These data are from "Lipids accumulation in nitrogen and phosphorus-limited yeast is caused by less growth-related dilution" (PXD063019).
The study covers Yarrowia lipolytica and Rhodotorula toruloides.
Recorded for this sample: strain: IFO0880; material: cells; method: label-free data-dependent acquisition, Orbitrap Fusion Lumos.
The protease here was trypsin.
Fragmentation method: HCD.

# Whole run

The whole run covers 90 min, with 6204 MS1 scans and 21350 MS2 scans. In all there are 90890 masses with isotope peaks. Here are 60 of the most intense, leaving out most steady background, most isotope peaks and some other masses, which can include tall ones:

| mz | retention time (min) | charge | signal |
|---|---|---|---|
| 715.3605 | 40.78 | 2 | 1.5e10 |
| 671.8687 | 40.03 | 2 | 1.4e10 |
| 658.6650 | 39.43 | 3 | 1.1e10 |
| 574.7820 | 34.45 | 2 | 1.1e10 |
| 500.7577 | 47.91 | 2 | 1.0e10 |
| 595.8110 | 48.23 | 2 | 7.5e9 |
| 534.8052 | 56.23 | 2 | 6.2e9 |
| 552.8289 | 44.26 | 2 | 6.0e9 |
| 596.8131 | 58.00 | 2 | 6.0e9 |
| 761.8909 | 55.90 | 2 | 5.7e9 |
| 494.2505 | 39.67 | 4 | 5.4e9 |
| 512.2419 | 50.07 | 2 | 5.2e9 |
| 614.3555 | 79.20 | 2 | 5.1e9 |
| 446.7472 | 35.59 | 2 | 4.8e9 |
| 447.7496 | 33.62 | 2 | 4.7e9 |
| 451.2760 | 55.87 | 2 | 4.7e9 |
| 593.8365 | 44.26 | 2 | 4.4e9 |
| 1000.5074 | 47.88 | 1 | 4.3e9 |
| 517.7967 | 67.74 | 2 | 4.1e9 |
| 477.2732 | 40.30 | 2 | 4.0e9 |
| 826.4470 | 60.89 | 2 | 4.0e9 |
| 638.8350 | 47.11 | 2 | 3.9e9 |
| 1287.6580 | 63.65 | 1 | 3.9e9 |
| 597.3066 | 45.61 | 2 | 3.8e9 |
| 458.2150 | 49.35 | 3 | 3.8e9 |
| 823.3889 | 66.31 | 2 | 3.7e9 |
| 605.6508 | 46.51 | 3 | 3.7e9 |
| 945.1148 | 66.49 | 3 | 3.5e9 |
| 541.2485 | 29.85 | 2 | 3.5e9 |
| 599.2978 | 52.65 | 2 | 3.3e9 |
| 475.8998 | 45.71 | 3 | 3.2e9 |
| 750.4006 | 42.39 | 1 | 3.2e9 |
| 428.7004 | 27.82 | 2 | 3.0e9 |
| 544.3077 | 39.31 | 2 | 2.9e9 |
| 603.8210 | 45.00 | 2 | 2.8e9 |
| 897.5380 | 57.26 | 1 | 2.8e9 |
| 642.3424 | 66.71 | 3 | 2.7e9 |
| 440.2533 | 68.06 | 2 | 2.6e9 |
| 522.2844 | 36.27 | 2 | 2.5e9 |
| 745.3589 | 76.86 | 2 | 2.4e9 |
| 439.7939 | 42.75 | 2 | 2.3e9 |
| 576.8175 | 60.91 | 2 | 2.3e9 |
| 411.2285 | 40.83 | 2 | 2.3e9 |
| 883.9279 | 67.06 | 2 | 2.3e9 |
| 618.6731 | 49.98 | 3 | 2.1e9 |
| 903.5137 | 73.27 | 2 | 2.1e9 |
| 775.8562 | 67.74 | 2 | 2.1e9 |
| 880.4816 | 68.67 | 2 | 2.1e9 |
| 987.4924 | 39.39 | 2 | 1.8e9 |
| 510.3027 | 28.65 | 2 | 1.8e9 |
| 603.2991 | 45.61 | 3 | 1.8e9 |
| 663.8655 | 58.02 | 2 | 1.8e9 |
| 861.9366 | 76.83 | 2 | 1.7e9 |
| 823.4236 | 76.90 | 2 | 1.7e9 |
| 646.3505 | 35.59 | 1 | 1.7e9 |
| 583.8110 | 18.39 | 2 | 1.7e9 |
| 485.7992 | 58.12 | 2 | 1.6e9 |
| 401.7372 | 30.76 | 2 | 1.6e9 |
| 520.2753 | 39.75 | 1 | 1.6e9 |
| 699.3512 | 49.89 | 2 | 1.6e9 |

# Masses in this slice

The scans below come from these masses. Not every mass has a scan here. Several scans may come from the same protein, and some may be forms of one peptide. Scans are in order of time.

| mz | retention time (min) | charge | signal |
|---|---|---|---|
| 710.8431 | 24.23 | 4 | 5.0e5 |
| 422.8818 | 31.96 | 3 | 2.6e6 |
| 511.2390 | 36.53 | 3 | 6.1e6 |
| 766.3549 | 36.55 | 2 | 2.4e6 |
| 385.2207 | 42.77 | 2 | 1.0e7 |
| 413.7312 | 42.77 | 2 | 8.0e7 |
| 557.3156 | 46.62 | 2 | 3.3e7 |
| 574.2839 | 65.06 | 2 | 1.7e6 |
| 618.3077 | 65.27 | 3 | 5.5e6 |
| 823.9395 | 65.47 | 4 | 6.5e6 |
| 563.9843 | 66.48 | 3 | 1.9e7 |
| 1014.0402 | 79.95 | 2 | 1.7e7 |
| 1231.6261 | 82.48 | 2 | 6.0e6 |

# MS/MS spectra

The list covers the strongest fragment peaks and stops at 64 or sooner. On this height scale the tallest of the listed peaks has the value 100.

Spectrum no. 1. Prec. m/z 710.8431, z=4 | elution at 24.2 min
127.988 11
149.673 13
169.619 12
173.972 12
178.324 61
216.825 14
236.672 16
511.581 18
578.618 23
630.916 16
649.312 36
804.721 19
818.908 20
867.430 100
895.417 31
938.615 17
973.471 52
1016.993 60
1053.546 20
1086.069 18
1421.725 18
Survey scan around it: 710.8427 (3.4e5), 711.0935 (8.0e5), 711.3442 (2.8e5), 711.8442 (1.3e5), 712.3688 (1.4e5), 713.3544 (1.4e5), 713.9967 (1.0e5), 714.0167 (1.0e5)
Fragment ions: y16^3 578.618; y18^3 649.312; y23^3 804.721; y15^2 818.908; y16^2 867.430; b10 895.417; y18^2 973.471; y19^2 1016.993; y9 1053.546; y13 1421.725
Candidate: AASQAPNPASPDPSQPAAEPHRETQTGK, 0.90
From: Mitochondrial import inner membrane translocase subunit TIM50 (FGENESH: predicted gene_8.261, A0A0K3CJ73)

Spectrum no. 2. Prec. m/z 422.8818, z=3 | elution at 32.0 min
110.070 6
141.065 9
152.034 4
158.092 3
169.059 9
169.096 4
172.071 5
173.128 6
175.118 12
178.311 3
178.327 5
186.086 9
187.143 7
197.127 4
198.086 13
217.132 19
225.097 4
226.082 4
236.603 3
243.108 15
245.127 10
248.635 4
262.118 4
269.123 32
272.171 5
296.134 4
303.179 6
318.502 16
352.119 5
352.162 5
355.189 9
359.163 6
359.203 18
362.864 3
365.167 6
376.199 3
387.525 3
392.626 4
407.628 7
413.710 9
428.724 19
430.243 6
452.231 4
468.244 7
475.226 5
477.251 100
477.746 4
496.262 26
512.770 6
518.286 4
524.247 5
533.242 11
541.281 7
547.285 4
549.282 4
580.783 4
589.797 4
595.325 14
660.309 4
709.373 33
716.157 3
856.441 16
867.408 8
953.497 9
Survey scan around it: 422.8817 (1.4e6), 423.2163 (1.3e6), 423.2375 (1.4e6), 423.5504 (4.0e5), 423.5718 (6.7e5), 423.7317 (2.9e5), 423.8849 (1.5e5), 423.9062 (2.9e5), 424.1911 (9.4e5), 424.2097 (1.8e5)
Fragment ions: immonium H 110.070; a2 158.092; b2-NH3 169.059; int. AP 169.096; int. NG 172.071; y1 175.118; b2 186.086; int. PF-CO 217.132; b3-H2O 225.097; b3-NH3 226.082; b3 243.108; int. PF 245.127; y4^2 248.635; int. FN 262.118; y2 272.171; b4-H2O 296.134; y6^2 355.189; y3 359.203; y7^2 428.724; y8-H2O^2 468.244; y8^2 477.251; y4 496.262; y9^2 512.770; y10^2 541.281; y5 595.325; y6 709.373; y7 856.441; y8 953.497
Candidate: ANGAPFNVHSPR, 0.99
From: SWI5-dependent HO expression protein 3 (AAT19DRAFT_16414, A0A2T0A3B5)

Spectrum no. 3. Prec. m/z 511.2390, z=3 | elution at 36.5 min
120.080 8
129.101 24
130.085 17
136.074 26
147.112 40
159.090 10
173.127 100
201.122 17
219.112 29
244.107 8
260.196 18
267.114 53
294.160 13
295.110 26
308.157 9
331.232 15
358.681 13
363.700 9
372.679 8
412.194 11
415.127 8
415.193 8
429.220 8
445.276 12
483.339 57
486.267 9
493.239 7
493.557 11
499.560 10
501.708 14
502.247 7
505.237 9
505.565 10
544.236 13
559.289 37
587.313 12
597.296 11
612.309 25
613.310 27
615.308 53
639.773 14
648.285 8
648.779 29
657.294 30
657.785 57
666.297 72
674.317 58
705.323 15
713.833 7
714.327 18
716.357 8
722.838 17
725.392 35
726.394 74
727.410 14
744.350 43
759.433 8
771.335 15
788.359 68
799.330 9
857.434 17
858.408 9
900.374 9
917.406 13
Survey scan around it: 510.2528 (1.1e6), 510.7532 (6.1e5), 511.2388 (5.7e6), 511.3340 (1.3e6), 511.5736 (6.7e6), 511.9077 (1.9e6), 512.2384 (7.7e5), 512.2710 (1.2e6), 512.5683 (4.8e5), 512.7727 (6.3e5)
Fragment ions: y1-H2O 129.101; y1-NH3 130.085; y1 147.112; a2 173.127; b2 201.122; y2 260.196; b5^2 308.157; y3 331.232; b6^2 372.679; int. DC(nem)A 415.127; int. REE 415.193; b4 486.267; p-H2O^3 505.237; p-NH3^3 505.565; int. REEE 544.236; y4 559.289; a5 587.313; b5-H2O 597.296; b5 615.308; y5-NH3 657.294; y10-NH3^2 657.785; y10^2 666.297; y5 674.317; y11-H2O^2 713.833; y11-NH3^2 714.327; a6 716.357; y11^2 722.838; b6 744.350; y6-NH3 771.335; y6 788.359; y7-NH3 900.374; y7 917.406
Candidate: SLREEENDC(nem)ALK, 0.99
From: NEDD8-activating enzyme E1 regulatory subunit (AAT19DRAFT_9503, A0A2T0A2C8)

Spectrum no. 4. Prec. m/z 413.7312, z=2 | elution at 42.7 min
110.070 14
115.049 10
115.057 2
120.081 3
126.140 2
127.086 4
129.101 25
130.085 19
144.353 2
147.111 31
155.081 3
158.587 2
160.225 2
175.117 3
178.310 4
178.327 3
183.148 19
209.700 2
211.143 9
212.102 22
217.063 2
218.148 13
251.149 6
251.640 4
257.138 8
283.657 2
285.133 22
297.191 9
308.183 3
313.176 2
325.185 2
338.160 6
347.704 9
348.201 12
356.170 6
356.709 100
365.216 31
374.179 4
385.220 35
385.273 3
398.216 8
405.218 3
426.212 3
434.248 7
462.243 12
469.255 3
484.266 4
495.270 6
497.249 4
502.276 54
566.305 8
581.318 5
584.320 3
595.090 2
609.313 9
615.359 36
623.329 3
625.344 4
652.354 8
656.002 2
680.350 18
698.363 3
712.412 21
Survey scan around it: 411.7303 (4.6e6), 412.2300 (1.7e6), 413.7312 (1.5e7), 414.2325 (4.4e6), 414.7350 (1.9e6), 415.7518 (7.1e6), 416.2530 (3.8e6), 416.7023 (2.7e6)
Fragment ions: immonium H 110.070; b2 115.049; immonium F 120.081; int. GP-CO 127.086; y1-H2O 129.101; y1-NH3 130.085; y1 147.111; int. GP 155.081; int. PL-CO 183.148; int. PL 211.143; b3 212.102; y2 218.148; int. LH 251.149; y4^2 251.640; int. HF-CO 257.138; int. HF 285.133; a4 297.191; y5^2 308.183; b4 325.185; y6-NH3^2 348.201; int. HFA 356.170; y6^2 356.709; y3 365.216; y7^2 385.220; int. LHF 398.216; p-NH3^2 405.218; a5 434.248; b5 462.243; int. LHFA 469.255; y4-H2O 484.266; int. PLHF 495.270; y4 502.276; int. PLHFA 566.305; a6 581.318; b6 609.313; y5 615.359; a7 652.354; b7 680.350; y6 712.412
Candidate: GGPLHFAK, 0.99
From: MFS transporter (FGENESH: predicted gene_5.511, A0A0K3CEZ7)

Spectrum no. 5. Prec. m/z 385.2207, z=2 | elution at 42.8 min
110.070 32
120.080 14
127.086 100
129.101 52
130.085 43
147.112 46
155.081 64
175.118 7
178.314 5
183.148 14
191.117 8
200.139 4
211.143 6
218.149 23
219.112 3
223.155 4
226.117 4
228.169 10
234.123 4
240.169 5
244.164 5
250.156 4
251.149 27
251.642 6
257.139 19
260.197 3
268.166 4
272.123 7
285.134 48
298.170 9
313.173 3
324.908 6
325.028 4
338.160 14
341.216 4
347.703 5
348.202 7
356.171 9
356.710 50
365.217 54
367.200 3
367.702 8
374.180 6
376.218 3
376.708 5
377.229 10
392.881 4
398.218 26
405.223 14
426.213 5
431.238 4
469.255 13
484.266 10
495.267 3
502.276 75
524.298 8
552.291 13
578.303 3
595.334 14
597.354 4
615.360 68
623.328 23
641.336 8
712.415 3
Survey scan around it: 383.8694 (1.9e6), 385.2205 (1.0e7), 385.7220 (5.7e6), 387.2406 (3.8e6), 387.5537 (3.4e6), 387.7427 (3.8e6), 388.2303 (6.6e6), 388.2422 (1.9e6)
Against scan 4, the neutral mass is about 57.02 Da lighter. The two peak together, so the shorter may have broken off the longer in the ion source. Shared peaks include that scan's y1, y2, y3, y4, y4^2, y5, y6 and y6^2. Moved by the same mass: that scan's b3 to 155.081 (b2 here), b4 to 268.166 (b3 here), b5 to 405.223 (b4 here), b6 to 552.291 (b5 here), b7 to 623.328 (b6 here).
Fragment ions: immonium H 110.070; immonium F 120.080; a2 127.086; y1-H2O 129.101; y1-NH3 130.085; y1 147.112; b2 155.081; int. PL-CO 183.148; int. FA-CO 191.117; y2-H2O 200.139; int. PL 211.143; y2 218.149; int. FA 219.112; int. LH-CO 223.155; a3 240.169; b3-H2O 250.156; int. LH 251.149; y4^2 251.642; int. HF-CO 257.139; b3 268.166; int. HF 285.134; int. PLH 348.202; int. HFA 356.171; y6^2 356.710; y3 365.217; p-H2O^2 376.218; p-NH3^2 376.708; a4 377.229; int. LHF 398.218; b4 405.223; int. LHFA 469.255; y4-H2O 484.266; int. PLHF 495.267; y4 502.276; a5 524.298; b5 552.291; a6 595.334; y5 615.360; b6 623.328; y6 712.415
Candidate: GPLHFAK, 0.99
From: MFS transporter (FGENESH: predicted gene_5.511, A0A0K3CEZ7)

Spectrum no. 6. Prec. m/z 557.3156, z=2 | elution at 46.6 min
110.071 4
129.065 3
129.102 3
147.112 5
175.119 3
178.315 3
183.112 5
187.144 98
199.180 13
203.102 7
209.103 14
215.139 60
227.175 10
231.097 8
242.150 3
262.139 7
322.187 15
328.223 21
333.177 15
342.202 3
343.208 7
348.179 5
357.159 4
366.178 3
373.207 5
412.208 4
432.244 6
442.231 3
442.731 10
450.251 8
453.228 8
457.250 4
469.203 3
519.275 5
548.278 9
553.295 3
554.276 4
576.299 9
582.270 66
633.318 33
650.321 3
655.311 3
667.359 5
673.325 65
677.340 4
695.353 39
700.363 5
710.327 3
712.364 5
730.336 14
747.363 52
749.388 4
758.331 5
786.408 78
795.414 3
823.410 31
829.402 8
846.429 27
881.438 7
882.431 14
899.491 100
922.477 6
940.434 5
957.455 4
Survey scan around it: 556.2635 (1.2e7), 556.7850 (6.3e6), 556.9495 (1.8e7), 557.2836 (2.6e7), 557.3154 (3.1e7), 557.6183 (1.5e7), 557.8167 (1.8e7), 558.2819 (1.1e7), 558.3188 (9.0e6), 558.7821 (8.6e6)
Fragment ions: y1 175.119; a2 187.144; int. II-CO 199.180; b2 215.139; int. II 227.175; b3 328.223; int. ILD 342.202; y3 343.208; y8^2 450.251; y4 457.250; y6-H2O 655.311; y6 673.325; y7 786.408; y8 899.491
Candidate: TIILDTNPAR, 0.99
From: Mitochondrial import inner membrane translocase subunit TIM50 (FGENESH: predicted gene_8.261, A0A0K3CJ73)

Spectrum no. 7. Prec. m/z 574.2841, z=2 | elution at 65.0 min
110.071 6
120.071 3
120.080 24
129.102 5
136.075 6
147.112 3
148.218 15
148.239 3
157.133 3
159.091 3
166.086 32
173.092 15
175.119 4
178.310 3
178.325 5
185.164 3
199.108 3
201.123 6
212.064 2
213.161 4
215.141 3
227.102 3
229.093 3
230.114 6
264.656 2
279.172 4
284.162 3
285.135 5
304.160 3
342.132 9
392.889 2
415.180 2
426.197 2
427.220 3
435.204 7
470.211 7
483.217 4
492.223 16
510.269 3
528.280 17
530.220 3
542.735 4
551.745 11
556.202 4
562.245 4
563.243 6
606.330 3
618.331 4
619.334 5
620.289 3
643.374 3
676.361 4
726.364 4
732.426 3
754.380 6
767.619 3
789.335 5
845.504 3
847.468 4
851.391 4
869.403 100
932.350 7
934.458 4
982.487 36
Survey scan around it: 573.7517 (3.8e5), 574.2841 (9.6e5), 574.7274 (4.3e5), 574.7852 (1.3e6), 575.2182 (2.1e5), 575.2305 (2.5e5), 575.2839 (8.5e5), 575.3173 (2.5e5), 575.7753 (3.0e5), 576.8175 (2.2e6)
Fragment ions: immonium F 120.080; y1 166.086; int. EP-CO 199.108; int. EP 227.102; y2 279.172; b5-H2O^2 304.160; int. PED 342.132; b7-H2O^2 426.197; b7^2 435.204; b4-H2O 510.269; b4 528.280; y5 620.289; b6 754.380; b7-H2O 851.391; b7 869.403; b8 982.487
Candidate: ERIEPEDIF, 0.95
From: Methylthioribulose-1-phosphate dehydratase (MDE1, A0A061AKI3)

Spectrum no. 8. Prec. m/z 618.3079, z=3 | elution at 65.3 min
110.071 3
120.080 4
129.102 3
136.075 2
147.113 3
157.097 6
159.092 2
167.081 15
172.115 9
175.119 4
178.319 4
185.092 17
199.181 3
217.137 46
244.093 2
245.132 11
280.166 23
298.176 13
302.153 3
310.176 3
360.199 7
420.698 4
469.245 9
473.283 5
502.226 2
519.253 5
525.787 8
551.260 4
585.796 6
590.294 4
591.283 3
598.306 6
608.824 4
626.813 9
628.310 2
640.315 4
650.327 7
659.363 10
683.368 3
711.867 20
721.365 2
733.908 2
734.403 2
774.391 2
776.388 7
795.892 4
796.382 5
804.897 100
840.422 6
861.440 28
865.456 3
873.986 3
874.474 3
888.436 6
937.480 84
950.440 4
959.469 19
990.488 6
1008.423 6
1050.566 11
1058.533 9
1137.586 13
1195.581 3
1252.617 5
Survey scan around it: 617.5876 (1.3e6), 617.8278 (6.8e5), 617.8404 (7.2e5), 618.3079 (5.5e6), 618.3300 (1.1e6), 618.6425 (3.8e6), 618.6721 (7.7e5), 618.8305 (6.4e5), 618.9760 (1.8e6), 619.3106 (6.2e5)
Fragment ions: immonium H 110.071; immonium W 159.092; y1 175.119; a2 217.137; int. GEG 244.093; b2 245.132; b3 302.153; y3 360.199; y4 473.283; y10^2 598.306; y11^2 626.813; b7-H2O 640.315; y5 659.363; y13^2 711.867; y6 774.391; y14^2 776.388; y15-H2O^2 795.892; y15-NH3^2 796.382; y15^2 804.897; y16^2 861.440; y7 888.436; y8 959.469; y9 1058.533; y11 1252.617
Candidate: MLGEGIGHVANDWIANR, 0.99
From: MFS transporter (FGENESH: predicted gene_5.511, A0A0K3CEZ7)

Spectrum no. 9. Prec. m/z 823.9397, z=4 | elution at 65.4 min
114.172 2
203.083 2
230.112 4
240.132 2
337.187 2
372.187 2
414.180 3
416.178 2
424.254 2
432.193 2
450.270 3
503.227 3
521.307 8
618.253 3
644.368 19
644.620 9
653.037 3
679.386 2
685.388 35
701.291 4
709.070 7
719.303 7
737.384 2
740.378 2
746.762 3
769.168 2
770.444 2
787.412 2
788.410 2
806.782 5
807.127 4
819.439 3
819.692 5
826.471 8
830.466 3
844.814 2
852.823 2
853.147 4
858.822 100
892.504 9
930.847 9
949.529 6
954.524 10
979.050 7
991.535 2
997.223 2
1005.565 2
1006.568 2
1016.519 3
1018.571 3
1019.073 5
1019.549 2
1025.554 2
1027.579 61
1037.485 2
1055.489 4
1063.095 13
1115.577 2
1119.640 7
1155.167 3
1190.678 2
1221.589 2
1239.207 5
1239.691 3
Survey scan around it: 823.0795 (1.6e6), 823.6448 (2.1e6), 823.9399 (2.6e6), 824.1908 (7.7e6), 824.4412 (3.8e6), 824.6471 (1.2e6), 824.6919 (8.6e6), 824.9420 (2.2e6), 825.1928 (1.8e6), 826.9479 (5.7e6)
Fragment ions: b2 203.083; int. TQ 230.112; int. PAA 240.132; int. PPAA 337.187; int. ATQA 372.187; b4-H2O 414.180; int. TQAD 416.178; int. PAALA 424.254; b4 432.193; int. PPAAL 450.270; b5 503.227; int. PPAALA 521.307; b6 618.253; y18^3 653.037; y12-NH3^2 679.386; y19^3 685.388; b7-H2O 701.291; y20^3 709.070; b7 719.303; y21^3 746.762; y22^3 770.444; p-H2O^4 819.439; p-NH3^4 819.692; y24^3 826.471; y15^2 830.466; y25^3 858.822; y26^3 892.504; y27^3 930.847; y28^3 954.524; y18^2 979.050; y29^3 997.223; y19-H2O^2 1018.571; y19-NH3^2 1019.073; y19^2 1027.579; b11 1055.489; y20^2 1063.095; y21^2 1119.640; y22^2 1155.167; y23^2 1190.678; b13-H2O 1221.589; y24^2 1239.207
Candidate: MATQADTPPAALAPPLSPTSLTRPSPPRPPTR, 0.90
From: SWI5-dependent HO expression protein 3 (AAT19DRAFT_16414, A0A2T0A3B5)

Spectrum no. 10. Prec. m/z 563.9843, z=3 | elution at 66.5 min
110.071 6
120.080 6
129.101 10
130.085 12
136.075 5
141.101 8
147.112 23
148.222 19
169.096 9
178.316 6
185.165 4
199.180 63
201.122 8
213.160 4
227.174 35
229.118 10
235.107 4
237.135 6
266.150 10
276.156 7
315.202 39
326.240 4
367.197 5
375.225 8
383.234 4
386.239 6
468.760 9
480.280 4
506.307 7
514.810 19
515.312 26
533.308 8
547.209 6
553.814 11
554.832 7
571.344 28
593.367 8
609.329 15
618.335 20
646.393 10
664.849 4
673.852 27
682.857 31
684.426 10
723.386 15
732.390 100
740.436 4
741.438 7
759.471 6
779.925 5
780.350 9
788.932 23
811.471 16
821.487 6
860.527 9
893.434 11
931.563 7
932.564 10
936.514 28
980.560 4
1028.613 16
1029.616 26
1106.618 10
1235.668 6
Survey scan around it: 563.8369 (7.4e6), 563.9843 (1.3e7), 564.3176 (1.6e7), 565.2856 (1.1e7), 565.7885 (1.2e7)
Fragment ions: immonium H 110.071; y1-H2O 129.101; y1-NH3 130.085; y1 147.112; int. LV-CO 185.165; a2 199.180; int. VE-CO 201.122; int. LV 213.160; b2 227.174; int. VE 229.118; y2 276.156; b3 326.240; y3 375.225; y8^2 468.760; y10^2 553.814; y5 571.344; y11-H2O^2 609.329; y11^2 618.335; y12-H2O^2 673.852; y12^2 682.857; y6 684.426; y13-H2O^2 723.386; y13^2 732.390; y14-H2O^2 779.925; y14^2 788.932; y7 821.487; y8 936.514; y10 1106.618; y11 1235.668
Candidate: LLVEEGLN(deam)HLPVVEK, 0.99
From: uracil phosphoribosyltransferase (AAT19DRAFT_14241, A0A2T0AB60)

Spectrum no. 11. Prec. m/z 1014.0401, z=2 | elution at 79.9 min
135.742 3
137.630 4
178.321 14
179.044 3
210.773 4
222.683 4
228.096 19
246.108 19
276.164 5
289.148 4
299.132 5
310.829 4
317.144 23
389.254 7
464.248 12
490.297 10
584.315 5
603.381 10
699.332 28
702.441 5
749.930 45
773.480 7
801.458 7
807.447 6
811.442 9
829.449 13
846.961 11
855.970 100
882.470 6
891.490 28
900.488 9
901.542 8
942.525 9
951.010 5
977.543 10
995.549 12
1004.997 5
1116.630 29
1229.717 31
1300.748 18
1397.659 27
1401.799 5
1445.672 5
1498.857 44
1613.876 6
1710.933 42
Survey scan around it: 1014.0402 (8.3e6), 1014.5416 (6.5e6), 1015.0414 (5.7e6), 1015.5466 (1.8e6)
Fragment ions: b3-H2O 228.096; b3 246.108; y2 276.164; a4 289.148; b4-H2O 299.132; b4 317.144; y3 389.254; y4 490.297; y5 603.381; y6 702.441; y14^2 749.930; y7 773.480; y15^2 807.447; y16-H2O^2 846.961; y16^2 855.970; y17^2 891.490; y8 901.542; y10 1116.630; y11 1229.717; y12 1300.748; y13 1401.799; y14 1498.857; y15 1613.876; y16 1710.933
Candidate: SSAAPDPTALTNQAVLTLTR, 0.99
From: BY PROTMAP: gi|472585198|gb|EMS22764.1| cullin 4 [Rhodosporidium toruloides NP11] gi|647400035|emb|CDR45133.1| RHTO0S10e05358g1_1 [Rhodosporidium toruloides] (FGENESH: predicted gene_6.183, A0A0K3CFW2)

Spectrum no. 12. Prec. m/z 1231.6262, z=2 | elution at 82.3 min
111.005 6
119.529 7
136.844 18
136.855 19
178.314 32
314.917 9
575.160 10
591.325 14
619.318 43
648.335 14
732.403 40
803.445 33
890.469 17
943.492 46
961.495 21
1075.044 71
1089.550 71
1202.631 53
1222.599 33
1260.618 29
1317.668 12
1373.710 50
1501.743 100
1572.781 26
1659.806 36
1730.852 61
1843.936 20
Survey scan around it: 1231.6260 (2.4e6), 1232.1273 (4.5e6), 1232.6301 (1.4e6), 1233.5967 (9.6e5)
Fragment ions: a6 591.325; b6 619.318; b7 732.403; b8 803.445; b9 890.469; b10-H2O 943.492; y20^2 1075.044; y9 1089.550; y10 1202.631; b13 1260.618; y11 1317.668; b14 1373.710; y13 1501.743; y14 1572.781; y15 1659.806; y16 1730.852; y17 1843.936
Candidate: (ac)-ASLPAHLASAPSDLPPNAC(nem)PLPR, 0.90
From: uracil phosphoribosyltransferase (AAT19DRAFT_14241, A0A2T0AB60)

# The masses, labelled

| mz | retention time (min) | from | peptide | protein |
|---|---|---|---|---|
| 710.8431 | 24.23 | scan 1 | AASQAPNPASPDPSQPAAEPHRETQTGK | Mitochondrial import inner membrane translocase subunit TIM50 (A0A0K3CJ73) |
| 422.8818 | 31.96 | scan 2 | ANGAPFNVHSPR | SWI5-dependent HO expression protein 3 (A0A2T0A3B5) |
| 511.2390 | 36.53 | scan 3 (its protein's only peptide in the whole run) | SLREEENDC(nem)ALK | NEDD8-activating enzyme E1 regulatory subunit (A0A2T0A2C8) (rests on one peptide) |
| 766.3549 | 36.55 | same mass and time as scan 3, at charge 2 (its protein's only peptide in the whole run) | SLREEENDC(nem)ALK | NEDD8-activating enzyme E1 regulatory subunit (A0A2T0A2C8) (rests on one peptide) |
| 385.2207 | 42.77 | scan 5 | GPLHFAK | MFS transporter (A0A0K3CEZ7) |
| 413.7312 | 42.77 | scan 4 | GGPLHFAK | MFS transporter (A0A0K3CEZ7) |
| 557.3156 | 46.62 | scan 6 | TIILDTNPAR | Mitochondrial import inner membrane translocase subunit TIM50 (A0A0K3CJ73) |
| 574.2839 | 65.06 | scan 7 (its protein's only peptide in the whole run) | ERIEPEDIF | MDE1 (rests on one peptide) |
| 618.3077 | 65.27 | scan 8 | MLGEGIGHVANDWIANR | MFS transporter (A0A0K3CEZ7) |
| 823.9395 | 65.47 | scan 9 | MATQADTPPAALAPPLSPTSLTRPSPPRPPTR | SWI5-dependent HO expression protein 3 (A0A2T0A3B5) |
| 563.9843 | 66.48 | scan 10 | LLVEEGLN(deam)HLPVVEK | uracil phosphoribosyltransferase (A0A2T0AB60) |
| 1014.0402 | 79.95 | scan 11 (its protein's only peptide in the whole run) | SSAAPDPTALTNQAVLTLTR | BY PROTMAP: gi|472585198|gb|EMS22764.1| cullin 4 [Rhodosporidium toruloides NP11] gi|647400035|emb|CDR45133.1| RHTO0S10e05358g1_1 [Rhodosporidium toruloides] (A0A0K3CFW2) (rests on one peptide) |
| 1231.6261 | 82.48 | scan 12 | (ac)-ASLPAHLASAPSDLPPNAC(nem)PLPR | uracil phosphoribosyltransferase (A0A2T0AB60) |

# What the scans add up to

- Scans 1 and 6: 2 peptides of Mitochondrial import inner membrane translocase subunit TIM50 (FGENESH: predicted gene_8.261, A0A0K3CJ73). These scans cover residues 39-66 and 358-367 of its 536 residues.
- Scans 2 and 9: 2 peptides of SWI5-dependent HO expression protein 3 (AAT19DRAFT_16414, A0A2T0A3B5). These scans cover residues 6-37 and 82-93 of its 529 residues.
- Scans 4, 5 and 8: 3 peptides of MFS transporter (FGENESH: predicted gene_5.511, A0A0K3CEZ7). These scans cover residues 453-469 and 571-578 of its 580 residues.
- Scans 10 and 12: 2 peptides of uracil phosphoribosyltransferase (AAT19DRAFT_14241, A0A2T0AB60). These scans cover residues 2-24 and 55-69 of its 227 residues.